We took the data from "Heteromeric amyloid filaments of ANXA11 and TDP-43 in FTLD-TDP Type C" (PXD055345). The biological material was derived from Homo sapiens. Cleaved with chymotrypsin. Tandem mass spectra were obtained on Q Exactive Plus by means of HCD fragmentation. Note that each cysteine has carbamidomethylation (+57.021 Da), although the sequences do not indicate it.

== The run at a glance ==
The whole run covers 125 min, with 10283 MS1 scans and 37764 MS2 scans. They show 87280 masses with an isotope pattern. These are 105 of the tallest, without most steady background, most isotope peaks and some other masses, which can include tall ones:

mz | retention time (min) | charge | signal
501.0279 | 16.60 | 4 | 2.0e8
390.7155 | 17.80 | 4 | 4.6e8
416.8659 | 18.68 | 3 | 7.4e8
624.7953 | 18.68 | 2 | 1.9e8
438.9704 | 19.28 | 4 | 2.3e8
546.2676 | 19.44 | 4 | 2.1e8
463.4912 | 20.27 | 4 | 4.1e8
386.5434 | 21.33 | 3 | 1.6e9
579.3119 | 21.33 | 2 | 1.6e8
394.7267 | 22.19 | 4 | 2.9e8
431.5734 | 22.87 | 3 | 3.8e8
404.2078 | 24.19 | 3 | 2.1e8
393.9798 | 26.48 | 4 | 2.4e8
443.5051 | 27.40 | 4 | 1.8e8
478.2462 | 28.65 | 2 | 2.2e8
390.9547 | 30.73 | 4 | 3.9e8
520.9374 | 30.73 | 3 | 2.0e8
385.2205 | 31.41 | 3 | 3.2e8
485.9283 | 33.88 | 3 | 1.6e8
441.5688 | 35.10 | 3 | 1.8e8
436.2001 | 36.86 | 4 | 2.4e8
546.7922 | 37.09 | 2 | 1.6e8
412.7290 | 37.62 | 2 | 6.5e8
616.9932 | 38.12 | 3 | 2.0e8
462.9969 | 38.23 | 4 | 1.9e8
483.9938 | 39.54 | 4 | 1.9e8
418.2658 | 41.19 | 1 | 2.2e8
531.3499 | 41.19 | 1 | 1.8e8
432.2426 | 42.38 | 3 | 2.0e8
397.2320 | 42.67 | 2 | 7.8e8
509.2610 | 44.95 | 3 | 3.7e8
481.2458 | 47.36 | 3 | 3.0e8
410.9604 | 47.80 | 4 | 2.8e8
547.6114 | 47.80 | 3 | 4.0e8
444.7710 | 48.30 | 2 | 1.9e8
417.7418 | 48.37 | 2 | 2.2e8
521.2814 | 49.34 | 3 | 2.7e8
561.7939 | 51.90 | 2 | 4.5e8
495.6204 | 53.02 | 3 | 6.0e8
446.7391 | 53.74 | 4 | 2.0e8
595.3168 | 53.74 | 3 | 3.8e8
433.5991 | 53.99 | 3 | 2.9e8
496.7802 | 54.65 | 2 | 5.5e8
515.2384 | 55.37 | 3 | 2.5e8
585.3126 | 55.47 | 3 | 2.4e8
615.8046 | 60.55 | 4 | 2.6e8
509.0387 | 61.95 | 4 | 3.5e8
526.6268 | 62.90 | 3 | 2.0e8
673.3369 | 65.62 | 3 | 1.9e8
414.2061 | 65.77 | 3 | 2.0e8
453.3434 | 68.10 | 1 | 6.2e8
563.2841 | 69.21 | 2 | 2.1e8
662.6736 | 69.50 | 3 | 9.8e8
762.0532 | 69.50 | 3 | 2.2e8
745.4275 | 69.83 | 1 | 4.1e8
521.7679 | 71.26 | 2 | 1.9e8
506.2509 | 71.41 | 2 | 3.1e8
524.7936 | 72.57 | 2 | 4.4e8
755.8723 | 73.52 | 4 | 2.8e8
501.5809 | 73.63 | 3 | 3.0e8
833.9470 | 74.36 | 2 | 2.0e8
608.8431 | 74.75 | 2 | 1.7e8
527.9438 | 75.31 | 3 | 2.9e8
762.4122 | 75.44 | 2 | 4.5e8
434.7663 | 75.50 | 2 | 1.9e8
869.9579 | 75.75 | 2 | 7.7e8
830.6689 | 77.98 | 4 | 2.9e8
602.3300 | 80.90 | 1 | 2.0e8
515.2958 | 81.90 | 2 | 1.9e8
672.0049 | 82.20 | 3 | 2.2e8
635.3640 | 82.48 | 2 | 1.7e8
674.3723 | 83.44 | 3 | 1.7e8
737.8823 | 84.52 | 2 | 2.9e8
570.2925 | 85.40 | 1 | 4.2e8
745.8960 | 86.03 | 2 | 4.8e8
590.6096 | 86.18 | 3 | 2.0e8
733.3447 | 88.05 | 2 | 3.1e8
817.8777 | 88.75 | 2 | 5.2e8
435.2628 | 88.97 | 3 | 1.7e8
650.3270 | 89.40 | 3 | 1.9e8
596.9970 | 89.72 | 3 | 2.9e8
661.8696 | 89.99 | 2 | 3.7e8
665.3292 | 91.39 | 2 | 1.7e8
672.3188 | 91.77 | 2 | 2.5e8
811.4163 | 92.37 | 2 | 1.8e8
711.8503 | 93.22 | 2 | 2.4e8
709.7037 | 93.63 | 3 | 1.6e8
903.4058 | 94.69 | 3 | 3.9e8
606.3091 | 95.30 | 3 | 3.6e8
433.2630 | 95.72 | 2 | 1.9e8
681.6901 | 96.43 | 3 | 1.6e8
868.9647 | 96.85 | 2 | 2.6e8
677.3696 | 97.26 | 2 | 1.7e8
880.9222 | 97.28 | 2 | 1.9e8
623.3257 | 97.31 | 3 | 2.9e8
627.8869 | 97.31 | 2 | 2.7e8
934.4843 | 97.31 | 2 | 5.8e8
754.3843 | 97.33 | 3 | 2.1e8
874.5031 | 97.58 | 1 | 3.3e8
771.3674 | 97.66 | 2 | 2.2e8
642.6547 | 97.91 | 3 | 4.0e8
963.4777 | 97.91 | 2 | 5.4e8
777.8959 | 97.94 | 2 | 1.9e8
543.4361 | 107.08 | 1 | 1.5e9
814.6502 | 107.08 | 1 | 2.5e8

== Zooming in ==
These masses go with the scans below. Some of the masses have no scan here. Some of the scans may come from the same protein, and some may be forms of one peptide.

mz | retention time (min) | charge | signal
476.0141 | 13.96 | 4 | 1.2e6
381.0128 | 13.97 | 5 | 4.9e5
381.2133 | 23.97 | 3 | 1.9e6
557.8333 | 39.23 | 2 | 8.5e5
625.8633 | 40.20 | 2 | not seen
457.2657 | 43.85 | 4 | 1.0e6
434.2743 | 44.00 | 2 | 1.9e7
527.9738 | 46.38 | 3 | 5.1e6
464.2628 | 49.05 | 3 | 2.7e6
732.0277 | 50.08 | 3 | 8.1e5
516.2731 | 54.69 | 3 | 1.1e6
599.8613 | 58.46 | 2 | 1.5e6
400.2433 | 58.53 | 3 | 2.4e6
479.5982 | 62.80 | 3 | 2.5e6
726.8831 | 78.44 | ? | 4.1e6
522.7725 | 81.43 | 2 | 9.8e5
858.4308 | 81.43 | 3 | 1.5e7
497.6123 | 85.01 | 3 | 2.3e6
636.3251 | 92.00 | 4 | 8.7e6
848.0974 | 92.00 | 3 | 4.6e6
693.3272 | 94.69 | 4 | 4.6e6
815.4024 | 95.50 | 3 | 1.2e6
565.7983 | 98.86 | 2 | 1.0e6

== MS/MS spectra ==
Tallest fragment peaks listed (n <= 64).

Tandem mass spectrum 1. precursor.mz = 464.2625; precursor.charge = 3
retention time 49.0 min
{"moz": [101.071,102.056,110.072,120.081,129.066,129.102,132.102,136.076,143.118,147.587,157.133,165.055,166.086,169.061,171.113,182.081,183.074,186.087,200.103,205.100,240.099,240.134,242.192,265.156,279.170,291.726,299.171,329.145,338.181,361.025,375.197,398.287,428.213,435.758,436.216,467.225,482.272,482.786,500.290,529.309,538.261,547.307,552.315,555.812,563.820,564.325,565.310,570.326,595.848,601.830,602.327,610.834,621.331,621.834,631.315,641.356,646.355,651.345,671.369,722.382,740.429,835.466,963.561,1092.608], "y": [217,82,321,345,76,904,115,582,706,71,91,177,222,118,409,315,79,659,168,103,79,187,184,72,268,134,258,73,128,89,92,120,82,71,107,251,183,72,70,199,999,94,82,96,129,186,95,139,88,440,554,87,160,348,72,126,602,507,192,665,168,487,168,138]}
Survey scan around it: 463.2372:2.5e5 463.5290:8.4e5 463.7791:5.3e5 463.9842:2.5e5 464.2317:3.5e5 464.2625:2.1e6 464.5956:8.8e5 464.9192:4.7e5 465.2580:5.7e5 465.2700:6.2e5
Plausible peptides:
1. VAQEKLAIAERY | very strong
Source protein: Lon protease homolog, mitochondrial (LONP1, P36776)
Peak annotations: 538.26 (y4); 143.12 (a2); 722.38 (y6); 646.36 (y11^2); 136.08 (imm(Y)); 602.33 (y10-NH3^2); 651.35 (y5); 835.47 (y7); 601.83 (y10-H2O^2); 171.11 (b2); 182.08 (y1); 299.17 (b3); 467.23 (y3); 101.07 (imm(Q)); 200.10 (internal-AQ); 740.43 (b7); 963.56 (y8); 1092.61 (y9); 338.18 (y2); 610.83 (y10^2); 102.06 (imm(E)); 428.21 (b4); 329.15 (internal-AQE)

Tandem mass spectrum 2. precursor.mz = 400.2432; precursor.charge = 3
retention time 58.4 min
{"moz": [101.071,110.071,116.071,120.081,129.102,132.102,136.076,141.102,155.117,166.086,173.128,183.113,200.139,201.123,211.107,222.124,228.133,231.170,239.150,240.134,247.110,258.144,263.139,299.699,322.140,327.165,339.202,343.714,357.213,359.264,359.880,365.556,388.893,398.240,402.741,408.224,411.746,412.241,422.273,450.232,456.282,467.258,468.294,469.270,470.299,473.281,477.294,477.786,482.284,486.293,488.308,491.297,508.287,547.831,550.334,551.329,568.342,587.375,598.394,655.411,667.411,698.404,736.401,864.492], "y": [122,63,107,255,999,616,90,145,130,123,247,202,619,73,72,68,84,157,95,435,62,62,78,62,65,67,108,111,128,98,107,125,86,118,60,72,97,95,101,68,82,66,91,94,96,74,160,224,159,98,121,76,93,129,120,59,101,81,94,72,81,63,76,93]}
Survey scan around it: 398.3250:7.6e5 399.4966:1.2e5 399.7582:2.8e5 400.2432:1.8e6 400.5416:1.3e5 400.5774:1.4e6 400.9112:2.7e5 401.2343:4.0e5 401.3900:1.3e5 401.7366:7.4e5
Plausible peptides:
1. NLQKQVEKVL | very strong
Source protein: Lon protease homolog, mitochondrial (LONP1, P36776)
Peak annotations: 200.14 (a2); 132.10 (y1); 477.79 (y8-NH3^2); 477.29 (y8-H2O^2); 231.17 (y2); 357.21 (internal-VEK); 101.07 (imm(Q)); 488.31 (y4); 339.20 (internal-VEK-H2O); 422.27 (y7^2); 359.26 (y3); 486.29 (y8^2); 470.30 (y4-H2O); 228.13 (b2); 456.28 (internal-VEKV); 587.38 (y5); 211.11 (b2-NH3); 467.26 (b4-NH3); 698.40 (y6-NH3)

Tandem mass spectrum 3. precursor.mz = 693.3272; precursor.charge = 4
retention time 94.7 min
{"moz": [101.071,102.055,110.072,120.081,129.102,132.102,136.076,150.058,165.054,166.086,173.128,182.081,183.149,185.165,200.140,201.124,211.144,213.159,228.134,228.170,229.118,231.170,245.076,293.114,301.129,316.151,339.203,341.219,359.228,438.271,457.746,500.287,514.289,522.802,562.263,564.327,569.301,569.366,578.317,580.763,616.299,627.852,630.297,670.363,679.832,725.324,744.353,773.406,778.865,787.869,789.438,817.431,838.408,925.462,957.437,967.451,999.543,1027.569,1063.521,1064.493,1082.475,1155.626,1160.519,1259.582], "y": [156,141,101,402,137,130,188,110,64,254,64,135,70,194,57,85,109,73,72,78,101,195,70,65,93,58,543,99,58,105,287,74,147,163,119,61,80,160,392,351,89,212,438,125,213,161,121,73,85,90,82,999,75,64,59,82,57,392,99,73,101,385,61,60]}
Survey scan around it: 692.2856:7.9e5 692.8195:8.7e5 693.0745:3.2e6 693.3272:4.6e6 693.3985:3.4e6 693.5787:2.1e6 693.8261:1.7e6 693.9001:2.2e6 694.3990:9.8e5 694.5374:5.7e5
Plausible peptides:
1. LKRDDSNESDVVESLDEIYHTGTF with an M+1 precursor | strong
Source protein: Lon protease homolog, mitochondrial (LONP1, P36776)
Peak annotations: 630.30 (b11^2); 120.08 (imm(F)); 580.76 (b10^2); 166.09 (y1); 679.83 (b12^2); 136.08 (imm(Y)); 725.32 (y6); 102.06 (imm(E)); 744.35 (b13^2); 562.26 (y5); 110.07 (imm(H)); 1082.48 (y9); 787.87 (b14^2); 778.87 (b14-H2O^2); 967.45 (y8); 838.41 (y7); 1160.52 (b10); 1259.58 (b11); 957.44 (b17-H2O^2); 316.15 (internal-VES)

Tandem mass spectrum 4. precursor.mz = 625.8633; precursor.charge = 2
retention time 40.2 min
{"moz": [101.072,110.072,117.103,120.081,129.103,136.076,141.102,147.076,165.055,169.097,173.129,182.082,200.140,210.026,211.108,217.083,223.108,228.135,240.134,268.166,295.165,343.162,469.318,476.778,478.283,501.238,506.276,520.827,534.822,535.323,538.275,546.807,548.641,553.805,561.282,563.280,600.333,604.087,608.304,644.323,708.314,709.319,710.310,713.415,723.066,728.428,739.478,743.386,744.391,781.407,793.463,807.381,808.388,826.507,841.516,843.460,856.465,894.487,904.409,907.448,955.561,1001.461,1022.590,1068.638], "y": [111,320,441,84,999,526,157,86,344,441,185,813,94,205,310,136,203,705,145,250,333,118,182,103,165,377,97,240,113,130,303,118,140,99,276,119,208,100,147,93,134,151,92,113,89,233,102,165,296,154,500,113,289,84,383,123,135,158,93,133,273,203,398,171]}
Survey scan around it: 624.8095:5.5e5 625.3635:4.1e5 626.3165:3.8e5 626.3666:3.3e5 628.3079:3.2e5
Plausible peptides:
1. VQKIKAASELY with an M+1 precursor | very strong
Source protein: Intersectin-1 (ITSN1, Q15811)
Peak annotations: 182.08 (y1); 228.14 (b2); 136.08 (imm(Y)); 1022.59 (y9); 295.17 (y2); 211.11 (b2-NH3); 955.56 (b9); 469.32 (b4); 1068.64 (b10); 478.28 (b9^2); 894.49 (y8); 781.41 (y7); 535.32 (b10^2 M+1); 534.82 (b10^2); 101.07 (imm(Q)); 739.48 (b7); 200.14 (a2); 826.51 (b8)

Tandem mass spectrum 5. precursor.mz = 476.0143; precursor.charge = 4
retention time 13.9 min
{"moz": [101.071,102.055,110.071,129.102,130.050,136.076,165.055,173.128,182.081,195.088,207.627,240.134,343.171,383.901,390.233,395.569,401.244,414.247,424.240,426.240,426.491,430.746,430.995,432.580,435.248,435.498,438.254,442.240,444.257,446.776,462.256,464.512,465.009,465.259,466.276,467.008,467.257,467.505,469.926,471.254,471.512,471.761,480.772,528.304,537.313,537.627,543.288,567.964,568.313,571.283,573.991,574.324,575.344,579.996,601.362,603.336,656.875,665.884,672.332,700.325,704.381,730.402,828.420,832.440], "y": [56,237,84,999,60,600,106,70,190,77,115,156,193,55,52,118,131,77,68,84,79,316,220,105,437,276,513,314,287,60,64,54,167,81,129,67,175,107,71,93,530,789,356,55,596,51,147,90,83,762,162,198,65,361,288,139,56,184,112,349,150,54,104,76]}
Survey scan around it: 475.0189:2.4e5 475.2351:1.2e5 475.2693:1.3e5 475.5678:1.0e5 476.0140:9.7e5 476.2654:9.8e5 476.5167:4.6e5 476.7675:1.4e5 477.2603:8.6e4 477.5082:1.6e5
Plausible peptides:
1. GREVEEKIKQTHRKY | very strong
Source protein: Lon protease homolog, mitochondrial (LONP1, P36776)
Peak annotations: 471.76 (parent-NH3^4); 571.28 (b5); 136.08 (imm(Y)); 537.31 (y8^2); 471.51 (parent-H2O^4); 480.77 (y7^2); 700.33 (b6); 442.24 (b4); 601.36 (y9^2); 444.26 (y10^3); 102.06 (imm(E)); 574.32 (b14^3 M+1); 343.17 (b3); 182.08 (y1); 665.88 (y10^2); 573.99 (b14^3); 704.38 (y5); 543.29 (a5); 603.34 (y4); 401.24 (y9^3); 466.28 (y3); 672.33 (a6); 828.42 (b7); 471.25 (b8^2); 110.07 (imm(H)); 414.25 (a4); 832.44 (y6); 101.07 (imm(Q)); 656.88 (y10-H2O^2); 528.30 (y8-H2O^2); 730.40 (y11^2)

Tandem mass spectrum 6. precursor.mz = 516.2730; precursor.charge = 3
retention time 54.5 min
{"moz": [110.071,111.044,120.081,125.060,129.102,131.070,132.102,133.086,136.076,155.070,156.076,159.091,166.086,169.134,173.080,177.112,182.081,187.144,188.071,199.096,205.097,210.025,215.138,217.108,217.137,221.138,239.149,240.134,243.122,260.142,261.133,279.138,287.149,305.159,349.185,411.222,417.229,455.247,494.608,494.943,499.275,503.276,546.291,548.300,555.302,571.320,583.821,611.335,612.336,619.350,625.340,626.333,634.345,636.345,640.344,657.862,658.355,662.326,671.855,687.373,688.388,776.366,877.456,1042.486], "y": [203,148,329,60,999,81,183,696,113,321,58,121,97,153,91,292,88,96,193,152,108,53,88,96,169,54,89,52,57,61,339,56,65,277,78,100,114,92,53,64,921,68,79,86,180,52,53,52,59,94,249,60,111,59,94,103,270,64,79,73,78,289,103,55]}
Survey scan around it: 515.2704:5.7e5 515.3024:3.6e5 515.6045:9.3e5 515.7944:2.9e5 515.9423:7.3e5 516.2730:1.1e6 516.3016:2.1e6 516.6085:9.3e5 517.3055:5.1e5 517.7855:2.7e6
Plausible peptides:
1. TLRAESINERTAW | strong
Source protein: Intersectin-1 (ITSN1, Q15811)
Peak annotations: 776.37 (y6); 658.36 (b6); 159.09 (imm(W)); 205.10 (y1); 187.14 (a2); 640.34 (b6-H2O); 215.14 (b2); 671.86 (b12^2); 662.33 (y5); 636.35 (b11^2); 571.32 (b5)

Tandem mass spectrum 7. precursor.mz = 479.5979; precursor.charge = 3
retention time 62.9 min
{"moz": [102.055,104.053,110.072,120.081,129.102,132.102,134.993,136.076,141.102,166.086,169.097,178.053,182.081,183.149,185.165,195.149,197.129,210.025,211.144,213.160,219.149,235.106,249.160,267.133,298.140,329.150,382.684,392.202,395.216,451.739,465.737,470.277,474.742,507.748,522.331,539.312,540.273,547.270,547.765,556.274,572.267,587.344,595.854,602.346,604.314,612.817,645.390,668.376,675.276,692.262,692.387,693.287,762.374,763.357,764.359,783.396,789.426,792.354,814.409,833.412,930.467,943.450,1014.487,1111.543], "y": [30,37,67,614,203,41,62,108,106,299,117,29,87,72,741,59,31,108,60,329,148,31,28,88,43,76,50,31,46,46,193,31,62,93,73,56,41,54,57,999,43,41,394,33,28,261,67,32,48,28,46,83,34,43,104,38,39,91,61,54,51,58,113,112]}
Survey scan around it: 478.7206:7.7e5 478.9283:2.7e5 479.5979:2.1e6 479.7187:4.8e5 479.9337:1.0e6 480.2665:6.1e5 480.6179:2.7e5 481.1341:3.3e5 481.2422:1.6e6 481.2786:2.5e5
Plausible peptides:
1. IVLPAENKKDFY | very strong
Source protein: Lon protease homolog, mitochondrial (LONP1, P36776)
Peak annotations: 556.27 (y9^2); 185.17 (a2); 120.08 (imm(F)); 213.16 (b2); 612.82 (y10^2); 169.10 (internal-PA); 1014.49 (y8); 1111.54 (y9); 136.08 (imm(Y)); 141.10 (internal-PA-CO); 507.75 (y8^2); 182.08 (y1); 329.15 (y2); 183.15 (internal-LP-CO); 814.41 (y6); 211.14 (internal-LP); 195.15 (b2-H2O); 943.45 (y7); 547.77 (y9-NH3^2); 547.27 (y9-H2O^2); 572.27 (y4); 298.14 (internal-PAE); 668.38 (internal-PAENKK); 102.06 (imm(E))

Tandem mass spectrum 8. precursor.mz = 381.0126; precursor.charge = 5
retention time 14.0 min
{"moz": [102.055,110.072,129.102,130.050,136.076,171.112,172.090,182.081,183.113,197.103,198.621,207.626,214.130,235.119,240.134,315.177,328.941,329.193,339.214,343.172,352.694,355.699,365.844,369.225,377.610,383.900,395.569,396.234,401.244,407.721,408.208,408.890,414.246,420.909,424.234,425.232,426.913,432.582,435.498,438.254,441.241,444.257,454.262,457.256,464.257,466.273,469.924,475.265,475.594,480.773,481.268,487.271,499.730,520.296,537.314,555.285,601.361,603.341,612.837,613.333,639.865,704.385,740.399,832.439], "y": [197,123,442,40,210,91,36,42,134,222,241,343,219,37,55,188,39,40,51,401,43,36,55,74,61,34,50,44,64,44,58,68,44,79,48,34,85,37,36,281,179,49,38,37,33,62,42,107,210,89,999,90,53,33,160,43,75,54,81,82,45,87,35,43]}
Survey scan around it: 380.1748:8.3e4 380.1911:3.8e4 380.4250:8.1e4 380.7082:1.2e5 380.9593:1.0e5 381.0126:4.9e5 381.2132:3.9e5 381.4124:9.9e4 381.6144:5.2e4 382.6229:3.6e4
Same neutral mass as scan 5, in a different charge state and at about the same time. Shared peaks include that scan's y4, y5, y6, y7^2, y8^2, y9^2, y9^3 and y10^3.
Plausible peptides:
1. GREVEEKIKQTHRKY | very strong
Source protein: Lon protease homolog, mitochondrial (LONP1, P36776)
Peak annotations: 343.17 (b3); 197.10 (b2-NH3); 214.13 (b2); 136.08 (imm(Y)); 102.06 (imm(E)); 315.18 (a3); 537.31 (y8^2); 110.07 (imm(H)); 487.27 (y11^3); 480.77 (y7^2); 704.39 (y5); 601.36 (y9^2); 401.24 (y9^3); 466.27 (y3); 377.61 (parent-NH3^5); 408.21 (y6-NH3^2); 603.34 (y4); 444.26 (y10^3); 424.23 (b4-H2O); 407.72 (y6-H2O^2); 352.69 (y5^2); 832.44 (y6); 182.08 (y1); 172.09 (b3^2); 520.30 (y12^3)

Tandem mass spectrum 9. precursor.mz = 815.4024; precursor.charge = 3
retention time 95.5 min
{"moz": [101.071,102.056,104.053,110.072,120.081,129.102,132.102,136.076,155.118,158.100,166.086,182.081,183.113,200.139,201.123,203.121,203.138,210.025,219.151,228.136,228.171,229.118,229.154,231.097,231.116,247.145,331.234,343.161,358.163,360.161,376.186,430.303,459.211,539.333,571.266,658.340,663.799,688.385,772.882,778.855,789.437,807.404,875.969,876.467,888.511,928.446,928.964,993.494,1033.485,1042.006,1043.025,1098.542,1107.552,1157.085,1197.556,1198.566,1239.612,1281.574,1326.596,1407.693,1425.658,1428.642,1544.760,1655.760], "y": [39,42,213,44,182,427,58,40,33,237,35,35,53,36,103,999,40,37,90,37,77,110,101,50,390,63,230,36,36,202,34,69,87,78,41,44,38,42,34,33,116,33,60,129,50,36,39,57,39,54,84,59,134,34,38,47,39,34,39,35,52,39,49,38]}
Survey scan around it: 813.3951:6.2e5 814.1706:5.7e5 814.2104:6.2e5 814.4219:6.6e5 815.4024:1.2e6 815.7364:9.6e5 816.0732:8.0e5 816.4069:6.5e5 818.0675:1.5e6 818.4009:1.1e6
Plausible peptides:
1. MVEVENVVHEDFQVTEEVKAL | very strong
Source protein: Lon protease homolog, mitochondrial (LONP1, P36776)
Peak annotations: 203.12 (a2); 231.12 (b2); 331.23 (y3); 104.05 (imm(M)); 360.16 (b3); 120.08 (imm(F)); 1107.55 (y19^2); 789.44 (y7); 229.12 (internal-VE); 201.12 (internal-VT); 459.21 (internal-VTEE); 1043.03 (y18^2); 228.17 (internal-VK); 430.30 (y4); 1098.54 (y19-H2O^2); 132.10 (y1); 993.49 (y17^2); 183.11 (internal-VT-H2O); 888.51 (y8); 231.10 (internal-TE); 1544.76 (y13); 110.07 (imm(H)); 688.39 (y6); 102.06 (imm(E)); 203.14 (y2); 101.07 (imm(Q)); 1428.64 (b12); 928.96 (y16^2); 1655.76 (b14); 228.14 (internal-QV); 200.14 (internal-KA); 343.16 (internal-VEN); 358.16 (internal-EVE); 1407.69 (y12); 1157.09 (y20^2); 1281.57 (b11); 772.88 (y13^2); 778.86 (b13^2)

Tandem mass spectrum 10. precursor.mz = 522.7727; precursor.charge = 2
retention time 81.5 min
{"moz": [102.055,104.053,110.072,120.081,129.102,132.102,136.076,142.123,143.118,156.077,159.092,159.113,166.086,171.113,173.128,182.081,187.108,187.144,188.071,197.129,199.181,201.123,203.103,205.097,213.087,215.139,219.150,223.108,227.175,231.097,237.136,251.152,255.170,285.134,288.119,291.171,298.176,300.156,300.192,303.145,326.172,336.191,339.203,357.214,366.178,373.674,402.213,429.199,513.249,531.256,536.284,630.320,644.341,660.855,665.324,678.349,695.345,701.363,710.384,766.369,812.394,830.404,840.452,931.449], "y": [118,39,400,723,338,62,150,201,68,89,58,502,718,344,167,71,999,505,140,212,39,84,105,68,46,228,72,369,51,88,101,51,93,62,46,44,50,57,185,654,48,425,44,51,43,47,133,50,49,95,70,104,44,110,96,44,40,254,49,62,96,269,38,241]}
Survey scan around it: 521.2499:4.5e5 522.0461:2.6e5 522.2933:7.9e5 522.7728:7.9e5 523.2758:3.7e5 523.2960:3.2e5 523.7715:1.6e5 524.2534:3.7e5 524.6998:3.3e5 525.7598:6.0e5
Plausible peptides:
1. ITEGLEVHF | very strong
Source protein: Lon protease homolog, mitochondrial (LONP1, P36776)
Peak annotations: 120.08 (imm(F)); 166.09 (y1); 303.15 (y2); 187.14 (a2); 110.07 (imm(H)); 171.11 (internal-GL); 830.40 (y7); 701.36 (y6); 931.45 (y8); 215.14 (b2); 197.13 (b2-H2O); 402.21 (y3); 102.06 (imm(E)); 203.10 (internal-TE-CO); 237.14 (internal-VH); 812.39 (y7-H2O); 531.26 (y4); 231.10 (internal-TE); 143.12 (internal-GL-CO); 285.13 (y2-H2O); 300.16 (internal-EGL); 429.20 (internal-EGLE); 513.25 (y4-H2O); 326.17 (b3-H2O); 288.12 (internal-TEG); 213.09 (internal-TE-H2O); 644.34 (y5); 366.18 (internal-EVH)

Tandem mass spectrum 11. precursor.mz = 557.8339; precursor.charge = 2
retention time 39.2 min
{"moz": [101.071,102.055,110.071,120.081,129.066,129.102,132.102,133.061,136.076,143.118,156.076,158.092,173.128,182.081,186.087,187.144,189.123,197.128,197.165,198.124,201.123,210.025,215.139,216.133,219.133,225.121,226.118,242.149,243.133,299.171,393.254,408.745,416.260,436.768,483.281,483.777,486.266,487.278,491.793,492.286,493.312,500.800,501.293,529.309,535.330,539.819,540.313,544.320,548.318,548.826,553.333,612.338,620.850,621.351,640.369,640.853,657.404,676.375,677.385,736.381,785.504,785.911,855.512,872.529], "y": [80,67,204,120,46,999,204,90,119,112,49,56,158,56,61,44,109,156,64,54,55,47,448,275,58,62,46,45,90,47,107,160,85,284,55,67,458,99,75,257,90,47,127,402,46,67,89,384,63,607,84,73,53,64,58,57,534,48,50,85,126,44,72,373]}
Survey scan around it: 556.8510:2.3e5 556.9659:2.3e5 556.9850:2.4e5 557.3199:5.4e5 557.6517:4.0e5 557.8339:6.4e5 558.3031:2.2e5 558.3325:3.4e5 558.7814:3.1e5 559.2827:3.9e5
Plausible peptides:
1. ELSKLQQRL | very strong
Source protein: Lon protease homolog, mitochondrial (LONP1, P36776)
Peak annotations: 548.83 (parent-H2O^2); 657.40 (y5); 215.14 (a2); 544.32 (y4); 872.53 (y7); 436.77 (y7^2); 216.13 (internal-SK); 492.29 (b8^2); 132.10 (y1); 173.13 (internal-LS-CO); 785.50 (y6); 393.25 (y6^2); 493.31 (y8^2); 243.13 (b2); 416.26 (y3); 553.33 (b5-H2O); 101.07 (imm(Q)); 855.51 (y7-NH3); 483.78 (b8-NH3^2); 102.06 (a1); 225.12 (b2-H2O); 640.37 (y5-NH3); 201.12 (internal-LS); 483.28 (b8-H2O^2); 198.12 (internal-SK-H2O); 242.15 (internal-LQ)

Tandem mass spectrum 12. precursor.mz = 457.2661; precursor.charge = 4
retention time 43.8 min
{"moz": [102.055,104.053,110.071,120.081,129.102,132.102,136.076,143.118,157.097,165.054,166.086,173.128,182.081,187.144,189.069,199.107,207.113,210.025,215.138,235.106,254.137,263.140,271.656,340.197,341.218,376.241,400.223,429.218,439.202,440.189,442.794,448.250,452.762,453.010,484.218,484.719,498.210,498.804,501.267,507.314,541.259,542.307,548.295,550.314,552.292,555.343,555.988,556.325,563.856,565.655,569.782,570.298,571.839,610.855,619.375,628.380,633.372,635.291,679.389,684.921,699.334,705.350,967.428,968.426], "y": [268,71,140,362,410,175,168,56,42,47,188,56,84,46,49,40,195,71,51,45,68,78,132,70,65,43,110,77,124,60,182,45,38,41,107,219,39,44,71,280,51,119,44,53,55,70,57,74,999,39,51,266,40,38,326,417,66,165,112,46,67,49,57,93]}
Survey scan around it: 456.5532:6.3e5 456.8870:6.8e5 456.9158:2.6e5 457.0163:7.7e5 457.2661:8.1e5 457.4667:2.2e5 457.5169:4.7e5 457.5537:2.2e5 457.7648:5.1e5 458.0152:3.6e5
Plausible peptides:
1. ERGNLELEKRRQALL with an M+1 precursor | strong
Source protein: Intersectin-1 (ITSN1, Q15811)
Peak annotations: 563.86 (y9^2); 628.38 (y10^2); 619.38 (y10-H2O^2); 507.31 (y8^2); 102.06 (a1); 570.30 (b5); 442.79 (y7^2); 132.10 (y1); 439.20 (b4-H2O); 542.31 (a5); 555.34 (y9-NH3^2); 699.33 (b6); 440.19 (b4-NH3); 552.29 (b5-H2O); 684.92 (y11^2); 498.80 (y8-NH3^2); 376.24 (y9^3); 453.01 (parent-NH3^4 M+1); 452.76 (parent-NH3^4)

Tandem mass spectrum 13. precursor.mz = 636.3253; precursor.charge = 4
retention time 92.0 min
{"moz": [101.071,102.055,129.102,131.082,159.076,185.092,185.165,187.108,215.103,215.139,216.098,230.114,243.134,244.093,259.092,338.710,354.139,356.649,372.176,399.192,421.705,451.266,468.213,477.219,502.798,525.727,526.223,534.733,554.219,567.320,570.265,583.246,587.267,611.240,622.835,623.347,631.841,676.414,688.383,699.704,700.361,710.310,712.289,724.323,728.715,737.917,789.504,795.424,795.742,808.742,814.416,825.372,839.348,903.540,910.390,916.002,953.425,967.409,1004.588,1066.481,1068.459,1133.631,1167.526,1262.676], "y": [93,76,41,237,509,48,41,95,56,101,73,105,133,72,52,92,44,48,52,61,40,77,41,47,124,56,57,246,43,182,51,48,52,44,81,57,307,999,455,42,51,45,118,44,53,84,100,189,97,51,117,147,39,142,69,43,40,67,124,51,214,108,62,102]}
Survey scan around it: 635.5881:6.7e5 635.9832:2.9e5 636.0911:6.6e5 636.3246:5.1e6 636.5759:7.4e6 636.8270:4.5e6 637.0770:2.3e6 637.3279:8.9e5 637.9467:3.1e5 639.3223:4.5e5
Plausible peptides:
1. TGAESHELQDVLEETNIPKRLY | very strong
Source protein: Lon protease homolog, mitochondrial (LONP1, P36776)
Peak annotations: 676.41 (y5); 159.08 (b2); 688.38 (y11^2); 631.84 (y10^2); 534.73 (b10^2); 131.08 (a2); 1068.46 (b10); 795.42 (y13^2); 567.32 (y9^2); 825.37 (b8); 903.54 (y7); 243.13 (internal-EL); 502.80 (y8^2); 1004.59 (y8); 712.29 (b7); 814.42 (y21^3); 1133.63 (y9); 230.11 (b3); 1262.68 (y10); 215.14 (internal-EL-CO); 789.50 (y6); 187.11 (internal-DV-CO); 101.07 (imm(Q)); 338.71 (y5^2); 737.92 (y12^2); 622.84 (y10-H2O^2); 451.27 (y3); 102.06 (imm(E)); 216.10 (internal-TN); 244.09 (internal-QD); 1167.53 (b11); 526.22 (b10-NH3^2); 525.73 (b10-H2O^2); 215.10 (internal-DV); 728.72 (y18^3); 372.18 (internal-LEE); 259.09 (internal-EE); 356.65 (b7^2); 583.25 (b6); 477.22 (b9^2); 354.14 (internal-ESH); 916.00 (y15^2); 699.70 (y17^3); 468.21 (b9-H2O^2); 953.43 (b9)

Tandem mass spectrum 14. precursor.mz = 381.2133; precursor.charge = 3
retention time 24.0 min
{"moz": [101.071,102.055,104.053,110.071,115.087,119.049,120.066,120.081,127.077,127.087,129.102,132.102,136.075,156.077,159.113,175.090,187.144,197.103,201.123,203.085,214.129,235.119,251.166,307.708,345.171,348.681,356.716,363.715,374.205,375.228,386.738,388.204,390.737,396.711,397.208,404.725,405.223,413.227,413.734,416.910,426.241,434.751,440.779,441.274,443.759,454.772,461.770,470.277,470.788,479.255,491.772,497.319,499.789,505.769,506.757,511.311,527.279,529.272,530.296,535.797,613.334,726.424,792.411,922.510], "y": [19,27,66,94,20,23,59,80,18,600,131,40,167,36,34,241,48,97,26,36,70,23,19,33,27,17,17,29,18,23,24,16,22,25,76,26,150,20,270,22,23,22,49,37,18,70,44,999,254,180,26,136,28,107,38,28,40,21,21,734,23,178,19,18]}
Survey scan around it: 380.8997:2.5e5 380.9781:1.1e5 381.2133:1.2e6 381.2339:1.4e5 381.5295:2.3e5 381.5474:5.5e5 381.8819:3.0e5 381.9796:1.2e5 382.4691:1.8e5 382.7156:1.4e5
Plausible peptides:
1. AMGRPVRQNL | very strong
Source protein: Lon protease homolog, mitochondrial (LONP1, P36776)
Peak annotations: 470.28 (y8^2); 535.80 (y9^2); 175.09 (a2); 726.42 (y6); 505.77 (b9^2); 214.13 (internal-GR); 104.05 (imm(M)); 461.77 (y8-NH3^2); 132.10 (y1); 527.28 (y9-NH3^2); 203.09 (b2); 363.72 (y6^2); 345.17 (internal-MGR); 101.07 (imm(Q)); 922.51 (y8-NH3); 374.21 (y3)

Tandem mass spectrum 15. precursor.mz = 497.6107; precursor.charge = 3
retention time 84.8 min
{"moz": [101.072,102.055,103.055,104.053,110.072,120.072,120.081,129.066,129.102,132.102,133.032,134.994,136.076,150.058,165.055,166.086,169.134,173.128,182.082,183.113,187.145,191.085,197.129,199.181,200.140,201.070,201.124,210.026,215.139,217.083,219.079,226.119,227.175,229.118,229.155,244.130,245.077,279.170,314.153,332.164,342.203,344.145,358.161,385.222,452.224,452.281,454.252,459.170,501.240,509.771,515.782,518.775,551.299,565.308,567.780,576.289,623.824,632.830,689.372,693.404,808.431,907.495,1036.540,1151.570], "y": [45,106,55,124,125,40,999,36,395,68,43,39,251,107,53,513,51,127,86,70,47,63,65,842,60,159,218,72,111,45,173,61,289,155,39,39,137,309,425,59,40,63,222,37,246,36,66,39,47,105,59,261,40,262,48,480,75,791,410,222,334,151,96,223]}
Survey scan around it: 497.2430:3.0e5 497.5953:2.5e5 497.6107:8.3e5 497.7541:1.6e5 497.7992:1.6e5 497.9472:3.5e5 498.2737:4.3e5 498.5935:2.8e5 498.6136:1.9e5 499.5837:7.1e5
Plausible peptides:
1. ILIDEVDKIGRGY | very strong
Source protein: Lon protease homolog, mitochondrial (LONP1, P36776)
Peak annotations: 199.18 (a2); 632.83 (y11^2); 576.29 (y10^2); 689.37 (y12^2); 808.43 (y7); 227.18 (b2); 565.31 (y5); 518.78 (y9^2); 136.08 (imm(Y)); 452.22 (y4); 1151.57 (y10); 693.40 (y6); 358.16 (internal-IDE); 201.12 (internal-ID-CO); 229.12 (internal-ID); 907.50 (y8); 245.08 (internal-DE); 102.06 (imm(E)); 509.77 (y9-H2O^2); 1036.54 (y9); 182.08 (y1); 623.82 (y11-H2O^2); 454.25 (y8^2); 344.15 (internal-DEV); 567.78 (y10-NH3^2); 217.08 (internal-DE-CO); 342.20 (internal-LID); 459.17 (internal-DEVD); 244.13 (internal-DK)

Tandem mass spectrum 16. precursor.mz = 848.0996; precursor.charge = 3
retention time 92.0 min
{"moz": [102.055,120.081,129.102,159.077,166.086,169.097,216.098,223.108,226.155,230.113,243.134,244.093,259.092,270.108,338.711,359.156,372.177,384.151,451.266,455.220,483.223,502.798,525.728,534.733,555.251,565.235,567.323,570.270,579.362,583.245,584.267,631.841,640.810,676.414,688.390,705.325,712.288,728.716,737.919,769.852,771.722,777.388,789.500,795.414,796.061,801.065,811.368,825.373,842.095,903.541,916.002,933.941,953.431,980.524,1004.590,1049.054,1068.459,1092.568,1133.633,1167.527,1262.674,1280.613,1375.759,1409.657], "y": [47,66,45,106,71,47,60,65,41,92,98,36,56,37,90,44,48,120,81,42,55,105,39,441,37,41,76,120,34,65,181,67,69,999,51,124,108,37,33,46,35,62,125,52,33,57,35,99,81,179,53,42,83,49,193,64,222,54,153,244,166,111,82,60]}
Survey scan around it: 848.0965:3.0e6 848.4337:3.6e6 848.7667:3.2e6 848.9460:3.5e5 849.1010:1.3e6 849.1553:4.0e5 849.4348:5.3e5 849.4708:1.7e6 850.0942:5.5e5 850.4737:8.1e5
Same neutral mass as scan 13, at another charge and at about the same time. The peaks in common include scan 13's y8, y8^2, y9, y9^2, y10, y10^2, y12^2 and y15^2.
Plausible peptides:
1. TGAESHELQDVLEETNIPKRLY | very strong
Source protein: Lon protease homolog, mitochondrial (LONP1, P36776)
Peak annotations: 676.41 (y5); 534.73 (b10^2); 1167.53 (b11); 1068.46 (b10); 1004.59 (y8); 584.27 (b11^2); 903.54 (y7); 1262.67 (y10); 1133.63 (y9); 789.50 (y6); 705.33 (b13^2); 1280.61 (b12); 712.29 (b7); 159.08 (b2); 502.80 (y8^2); 825.37 (b8); 243.13 (internal-EL); 230.11 (b3); 338.71 (y5^2); 953.43 (b9); 1375.76 (y11); 842.10 (parent-H2O^3); 451.27 (y3); 567.32 (y9^2); 640.81 (b12^2); 631.84 (y10^2); 583.25 (b6); 1049.05 (y17^2); 1409.66 (b13); 216.10 (internal-TN); 259.09 (internal-EE); 1092.57 (y18^2); 916.00 (y15^2); 980.52 (y16^2); 372.18 (internal-LEE); 102.06 (imm(E)); 769.85 (b14^2); 359.16 (b4); 933.94 (b17^2); 226.16 (internal-PK); 565.24 (b6-H2O); 525.73 (b10-H2O^2); 555.25 (a6); 244.09 (internal-QD); 811.37 (b15-H2O^2); 579.36 (y4); 737.92 (y12^2)

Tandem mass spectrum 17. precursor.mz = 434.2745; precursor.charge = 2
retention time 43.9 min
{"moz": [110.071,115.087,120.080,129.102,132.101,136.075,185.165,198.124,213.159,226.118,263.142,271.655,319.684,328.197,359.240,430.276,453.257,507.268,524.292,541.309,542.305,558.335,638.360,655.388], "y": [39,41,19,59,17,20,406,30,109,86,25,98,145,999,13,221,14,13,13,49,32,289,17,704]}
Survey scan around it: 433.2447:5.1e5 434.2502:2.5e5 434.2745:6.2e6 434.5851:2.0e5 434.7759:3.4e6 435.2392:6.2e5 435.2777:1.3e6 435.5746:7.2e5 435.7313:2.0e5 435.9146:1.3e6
Plausible peptides:
1. LVPQARAL | strong
Source protein: Lon protease homolog, mitochondrial (LONP1, P36776)
Peak annotations: 328.20 (y6^2); 655.39 (y6); 185.17 (a2); 558.34 (y5); 430.28 (y4); 319.68 (y6-NH3^2); 213.16 (b2); 226.12 (internal-PQ); 541.31 (y5-NH3); 198.12 (internal-PQ-CO); 638.36 (y6-NH3); 132.10 (y1); 453.26 (internal-PQAR); 359.24 (y3); 524.29 (internal-PQARA)

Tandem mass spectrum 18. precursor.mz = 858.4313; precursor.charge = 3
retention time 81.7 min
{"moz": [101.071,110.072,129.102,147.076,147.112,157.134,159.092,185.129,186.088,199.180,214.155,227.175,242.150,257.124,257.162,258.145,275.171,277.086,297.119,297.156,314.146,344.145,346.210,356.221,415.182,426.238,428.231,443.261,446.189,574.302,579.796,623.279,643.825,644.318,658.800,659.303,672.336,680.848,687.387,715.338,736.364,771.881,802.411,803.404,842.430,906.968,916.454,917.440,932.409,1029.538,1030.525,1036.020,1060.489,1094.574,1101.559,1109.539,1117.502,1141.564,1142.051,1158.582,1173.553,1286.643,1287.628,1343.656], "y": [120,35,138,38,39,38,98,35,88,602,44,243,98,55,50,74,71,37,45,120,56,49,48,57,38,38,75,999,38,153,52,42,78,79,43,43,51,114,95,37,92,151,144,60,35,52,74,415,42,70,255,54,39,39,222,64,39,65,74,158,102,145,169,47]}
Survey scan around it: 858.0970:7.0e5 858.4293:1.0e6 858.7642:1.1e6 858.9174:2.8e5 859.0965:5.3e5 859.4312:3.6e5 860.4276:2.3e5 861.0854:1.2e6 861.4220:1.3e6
Plausible peptides: no reliable match

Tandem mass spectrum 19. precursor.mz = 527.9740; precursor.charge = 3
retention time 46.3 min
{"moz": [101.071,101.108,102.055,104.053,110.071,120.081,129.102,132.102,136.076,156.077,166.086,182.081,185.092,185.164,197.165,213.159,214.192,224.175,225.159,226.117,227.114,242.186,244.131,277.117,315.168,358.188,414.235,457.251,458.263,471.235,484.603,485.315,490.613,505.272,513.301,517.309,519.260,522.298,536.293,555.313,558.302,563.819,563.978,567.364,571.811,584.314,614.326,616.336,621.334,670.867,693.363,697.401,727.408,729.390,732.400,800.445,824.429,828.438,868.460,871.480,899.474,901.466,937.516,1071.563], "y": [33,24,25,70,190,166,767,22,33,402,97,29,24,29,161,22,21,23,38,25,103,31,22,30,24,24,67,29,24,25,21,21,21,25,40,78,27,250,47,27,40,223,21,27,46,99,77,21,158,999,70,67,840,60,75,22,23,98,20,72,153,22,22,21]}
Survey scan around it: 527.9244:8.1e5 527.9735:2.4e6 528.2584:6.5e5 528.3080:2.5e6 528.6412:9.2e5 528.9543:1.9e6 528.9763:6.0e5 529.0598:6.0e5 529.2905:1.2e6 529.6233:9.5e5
Plausible peptides: not identified

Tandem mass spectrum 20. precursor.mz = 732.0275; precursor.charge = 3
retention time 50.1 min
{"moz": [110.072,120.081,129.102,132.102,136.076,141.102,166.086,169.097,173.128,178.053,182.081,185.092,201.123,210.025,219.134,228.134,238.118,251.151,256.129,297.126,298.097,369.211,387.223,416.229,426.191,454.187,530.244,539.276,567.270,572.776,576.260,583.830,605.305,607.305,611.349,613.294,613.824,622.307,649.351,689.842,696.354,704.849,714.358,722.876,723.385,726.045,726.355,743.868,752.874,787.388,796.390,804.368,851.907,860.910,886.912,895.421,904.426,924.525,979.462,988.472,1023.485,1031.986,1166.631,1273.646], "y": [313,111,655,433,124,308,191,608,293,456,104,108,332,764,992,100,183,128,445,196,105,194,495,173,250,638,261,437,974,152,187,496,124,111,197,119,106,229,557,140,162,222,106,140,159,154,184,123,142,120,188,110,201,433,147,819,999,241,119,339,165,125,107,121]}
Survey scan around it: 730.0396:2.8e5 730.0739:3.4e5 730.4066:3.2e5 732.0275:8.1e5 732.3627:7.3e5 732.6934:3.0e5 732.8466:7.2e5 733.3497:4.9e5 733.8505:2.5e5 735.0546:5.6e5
Plausible peptides:
1. ISGPIRKSTSMDSGSSESPASL | strong
Source protein: Intersectin-1 (ITSN1, Q15811)
Peak annotations: 904.43 (b18^2); 219.13 (y2); 895.42 (b18-H2O^2); 387.22 (y4); 256.13 (internal-SPA); 132.10 (y1); 860.91 (b17^2); 988.47 (b20^2); 201.12 (b2); 173.13 (a2); 851.91 (b17-H2O^2); 369.21 (y4-H2O); 796.39 (b16^2); 726.36 (parent-NH3^3); 238.12 (internal-SPA-H2O); 752.87 (b15^2); 1031.99 (b21^2); 743.87 (b15-H2O^2); 1273.65 (b12); 787.39 (b16-H2O^2); 979.46 (b20-H2O^2)

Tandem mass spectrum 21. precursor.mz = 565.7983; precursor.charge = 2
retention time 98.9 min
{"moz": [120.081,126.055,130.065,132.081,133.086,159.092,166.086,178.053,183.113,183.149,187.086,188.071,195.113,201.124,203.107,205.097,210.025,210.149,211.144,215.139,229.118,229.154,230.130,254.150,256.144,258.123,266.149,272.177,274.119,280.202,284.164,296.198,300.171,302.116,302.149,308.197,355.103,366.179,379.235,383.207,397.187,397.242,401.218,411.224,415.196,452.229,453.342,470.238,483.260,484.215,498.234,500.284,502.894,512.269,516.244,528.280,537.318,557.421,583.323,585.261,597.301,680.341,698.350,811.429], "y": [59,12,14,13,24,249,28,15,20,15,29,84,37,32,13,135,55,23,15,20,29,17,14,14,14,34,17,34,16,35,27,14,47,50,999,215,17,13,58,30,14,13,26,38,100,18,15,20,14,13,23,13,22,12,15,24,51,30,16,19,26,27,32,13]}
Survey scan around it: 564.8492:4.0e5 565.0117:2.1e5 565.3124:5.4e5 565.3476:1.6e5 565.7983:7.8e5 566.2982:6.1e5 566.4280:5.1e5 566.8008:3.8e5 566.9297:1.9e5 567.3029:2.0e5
Plausible peptides:
1. LDWLTSIPW | very strong
Source protein: Lon protease homolog, mitochondrial (LONP1, P36776)
Peak annotations: 302.15 (y2); 159.09 (imm(W)); 205.10 (y1); 415.20 (b3); 302.12 (internal-DW); 300.17 (internal-WL); 272.18 (internal-WL-CO); 201.12 (a2); 698.35 (b6-H2O); 383.21 (internal-WLT-H2O); 229.12 (b2); 187.09 (y1-H2O); 401.22 (internal-WLT); 528.28 (b4); 215.14 (internal-LT); 274.12 (internal-DW-CO); 211.14 (internal-IP); 183.15 (internal-IP-CO); 516.24 (internal-DWLT); 397.19 (b3-H2O); 500.28 (a4); 811.43 (b7-H2O)

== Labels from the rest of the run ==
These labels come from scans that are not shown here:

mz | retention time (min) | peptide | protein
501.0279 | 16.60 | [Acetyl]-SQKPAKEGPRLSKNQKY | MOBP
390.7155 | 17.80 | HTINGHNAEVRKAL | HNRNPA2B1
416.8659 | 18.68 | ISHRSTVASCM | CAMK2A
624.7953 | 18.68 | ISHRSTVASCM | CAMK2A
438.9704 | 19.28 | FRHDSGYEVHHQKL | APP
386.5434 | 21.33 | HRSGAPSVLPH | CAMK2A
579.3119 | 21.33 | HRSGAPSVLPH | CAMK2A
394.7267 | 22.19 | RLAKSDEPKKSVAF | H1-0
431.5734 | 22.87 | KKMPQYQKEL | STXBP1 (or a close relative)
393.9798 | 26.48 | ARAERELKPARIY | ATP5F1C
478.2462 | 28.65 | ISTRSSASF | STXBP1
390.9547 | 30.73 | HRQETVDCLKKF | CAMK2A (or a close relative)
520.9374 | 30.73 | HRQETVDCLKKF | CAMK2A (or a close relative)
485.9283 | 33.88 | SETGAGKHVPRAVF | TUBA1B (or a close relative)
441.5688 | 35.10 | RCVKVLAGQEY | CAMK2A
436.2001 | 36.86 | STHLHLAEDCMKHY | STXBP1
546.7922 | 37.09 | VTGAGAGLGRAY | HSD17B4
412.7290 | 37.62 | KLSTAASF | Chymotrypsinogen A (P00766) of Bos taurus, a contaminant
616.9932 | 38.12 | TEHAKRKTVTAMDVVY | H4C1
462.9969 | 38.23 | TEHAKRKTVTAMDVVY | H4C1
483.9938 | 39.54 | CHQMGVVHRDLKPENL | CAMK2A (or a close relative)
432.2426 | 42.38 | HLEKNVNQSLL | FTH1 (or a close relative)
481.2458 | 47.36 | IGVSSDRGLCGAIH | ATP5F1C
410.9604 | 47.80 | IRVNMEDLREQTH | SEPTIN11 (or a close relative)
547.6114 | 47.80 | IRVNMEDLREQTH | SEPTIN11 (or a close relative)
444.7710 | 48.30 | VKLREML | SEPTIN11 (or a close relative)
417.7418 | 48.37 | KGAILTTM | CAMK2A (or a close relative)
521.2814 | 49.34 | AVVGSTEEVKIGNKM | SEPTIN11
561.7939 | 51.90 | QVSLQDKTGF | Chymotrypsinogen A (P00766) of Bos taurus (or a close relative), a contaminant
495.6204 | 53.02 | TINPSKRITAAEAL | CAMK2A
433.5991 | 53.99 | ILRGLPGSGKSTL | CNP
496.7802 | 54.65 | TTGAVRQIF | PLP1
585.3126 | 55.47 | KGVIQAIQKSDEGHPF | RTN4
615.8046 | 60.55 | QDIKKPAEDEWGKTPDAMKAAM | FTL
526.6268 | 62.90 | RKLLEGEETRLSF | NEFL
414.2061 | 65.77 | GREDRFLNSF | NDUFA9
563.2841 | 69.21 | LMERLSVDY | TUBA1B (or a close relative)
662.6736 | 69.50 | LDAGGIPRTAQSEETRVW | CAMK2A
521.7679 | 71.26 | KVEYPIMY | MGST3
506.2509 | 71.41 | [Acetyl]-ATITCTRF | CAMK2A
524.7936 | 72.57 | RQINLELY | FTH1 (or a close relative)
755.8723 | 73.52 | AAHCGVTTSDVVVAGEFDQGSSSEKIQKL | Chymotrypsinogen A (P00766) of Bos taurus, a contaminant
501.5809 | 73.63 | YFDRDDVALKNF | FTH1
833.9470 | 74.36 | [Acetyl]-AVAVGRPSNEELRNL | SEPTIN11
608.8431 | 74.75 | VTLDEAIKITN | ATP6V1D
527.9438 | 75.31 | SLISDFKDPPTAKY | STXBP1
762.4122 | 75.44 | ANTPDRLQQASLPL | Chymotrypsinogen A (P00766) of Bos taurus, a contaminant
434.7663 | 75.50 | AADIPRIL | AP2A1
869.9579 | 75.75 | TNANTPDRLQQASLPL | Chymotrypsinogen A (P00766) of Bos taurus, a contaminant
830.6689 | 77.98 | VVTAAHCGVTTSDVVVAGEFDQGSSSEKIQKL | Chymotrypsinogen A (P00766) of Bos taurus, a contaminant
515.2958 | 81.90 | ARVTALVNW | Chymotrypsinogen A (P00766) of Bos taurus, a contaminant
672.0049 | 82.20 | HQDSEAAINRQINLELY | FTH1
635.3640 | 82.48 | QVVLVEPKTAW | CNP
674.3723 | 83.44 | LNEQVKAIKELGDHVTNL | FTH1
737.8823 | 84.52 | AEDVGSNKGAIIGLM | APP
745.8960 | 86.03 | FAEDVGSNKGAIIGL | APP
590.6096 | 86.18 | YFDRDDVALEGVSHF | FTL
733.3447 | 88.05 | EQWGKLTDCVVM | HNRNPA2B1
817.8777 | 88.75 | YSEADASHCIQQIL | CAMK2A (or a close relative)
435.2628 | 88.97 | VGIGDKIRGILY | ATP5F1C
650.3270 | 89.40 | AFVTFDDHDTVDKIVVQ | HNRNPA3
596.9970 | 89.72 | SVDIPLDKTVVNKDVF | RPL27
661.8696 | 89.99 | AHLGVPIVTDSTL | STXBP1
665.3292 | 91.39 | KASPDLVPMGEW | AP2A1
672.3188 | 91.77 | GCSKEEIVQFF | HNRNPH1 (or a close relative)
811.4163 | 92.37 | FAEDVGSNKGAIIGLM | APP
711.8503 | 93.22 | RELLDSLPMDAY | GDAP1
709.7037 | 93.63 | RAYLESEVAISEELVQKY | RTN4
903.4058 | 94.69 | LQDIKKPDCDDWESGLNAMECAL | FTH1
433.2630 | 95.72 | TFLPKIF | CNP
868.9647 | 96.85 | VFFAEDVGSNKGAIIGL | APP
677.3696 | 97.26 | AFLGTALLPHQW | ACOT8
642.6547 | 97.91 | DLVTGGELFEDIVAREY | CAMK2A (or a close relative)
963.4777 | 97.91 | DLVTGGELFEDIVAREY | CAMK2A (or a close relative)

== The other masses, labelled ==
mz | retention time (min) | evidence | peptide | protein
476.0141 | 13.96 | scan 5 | GREVEEKIKQTHRKY | LONP1
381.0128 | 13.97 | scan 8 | GREVEEKIKQTHRKY | LONP1
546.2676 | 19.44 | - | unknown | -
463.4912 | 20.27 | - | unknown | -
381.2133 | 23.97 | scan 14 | AMGRPVRQNL | LONP1
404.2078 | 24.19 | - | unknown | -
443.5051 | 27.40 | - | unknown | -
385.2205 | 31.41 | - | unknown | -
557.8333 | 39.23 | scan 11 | ELSKLQQRL | LONP1
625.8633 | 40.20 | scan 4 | VQKIKAASELY with an M+1 precursor | ITSN1
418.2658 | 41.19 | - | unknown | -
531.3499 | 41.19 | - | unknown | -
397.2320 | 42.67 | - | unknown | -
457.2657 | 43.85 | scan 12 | ERGNLELEKRRQALL with an M+1 precursor | ITSN1
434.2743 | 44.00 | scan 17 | LVPQARAL | LONP1
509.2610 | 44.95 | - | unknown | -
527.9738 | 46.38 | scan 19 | unknown | -
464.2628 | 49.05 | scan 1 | VAQEKLAIAERY | LONP1
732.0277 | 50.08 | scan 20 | ISGPIRKSTSMDSGSSESPASL | ITSN1
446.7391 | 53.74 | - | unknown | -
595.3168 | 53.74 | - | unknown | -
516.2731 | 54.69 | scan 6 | TLRAESINERTAW | ITSN1
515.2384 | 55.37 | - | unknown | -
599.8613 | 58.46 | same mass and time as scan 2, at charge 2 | NLQKQVEKVL | LONP1
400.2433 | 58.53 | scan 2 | NLQKQVEKVL | LONP1
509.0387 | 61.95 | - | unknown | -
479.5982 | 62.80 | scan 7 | IVLPAENKKDFY | LONP1
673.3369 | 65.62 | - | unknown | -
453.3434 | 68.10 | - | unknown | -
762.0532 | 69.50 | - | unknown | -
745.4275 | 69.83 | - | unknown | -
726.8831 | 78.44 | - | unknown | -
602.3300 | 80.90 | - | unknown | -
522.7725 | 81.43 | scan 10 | ITEGLEVHF | LONP1
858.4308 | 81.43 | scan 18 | unknown | -
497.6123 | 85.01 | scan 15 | ILIDEVDKIGRGY | LONP1
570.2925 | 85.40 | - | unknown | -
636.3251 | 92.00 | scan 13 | TGAESHELQDVLEETNIPKRLY | LONP1
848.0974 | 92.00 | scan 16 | TGAESHELQDVLEETNIPKRLY | LONP1
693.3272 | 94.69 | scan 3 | LKRDDSNESDVVESLDEIYHTGTF with an M+1 precursor | LONP1
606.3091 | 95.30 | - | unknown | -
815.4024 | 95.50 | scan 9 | MVEVENVVHEDFQVTEEVKAL | LONP1
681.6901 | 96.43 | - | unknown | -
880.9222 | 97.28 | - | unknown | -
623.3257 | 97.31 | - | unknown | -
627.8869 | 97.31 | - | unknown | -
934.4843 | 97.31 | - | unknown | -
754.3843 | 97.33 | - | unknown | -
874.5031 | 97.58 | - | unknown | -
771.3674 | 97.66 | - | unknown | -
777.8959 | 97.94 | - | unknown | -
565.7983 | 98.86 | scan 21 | LDWLTSIPW | LONP1
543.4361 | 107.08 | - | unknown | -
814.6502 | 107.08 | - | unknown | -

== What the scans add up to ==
- Scans 1, 2, 3, 5, 7, 8, 9, 10, 11, 13, 14, 15, 16, 17 and 21: 13 peptides of Lon protease homolog, mitochondrial (LONP1, P36776). These scans cover residues 168-191, 272-292, 339-360, 371-394, 462-470, 587-599, 662-681, 711-720, 868-877, 910-921 and 927-935 of its 959 residues.
- Scans 4, 6, 12 and 20: 4 peptides of Intersectin-1 (ITSN1, Q15811). These scans cover residues 359-373, 969-990 and 1550-1573 of its 1721 residues.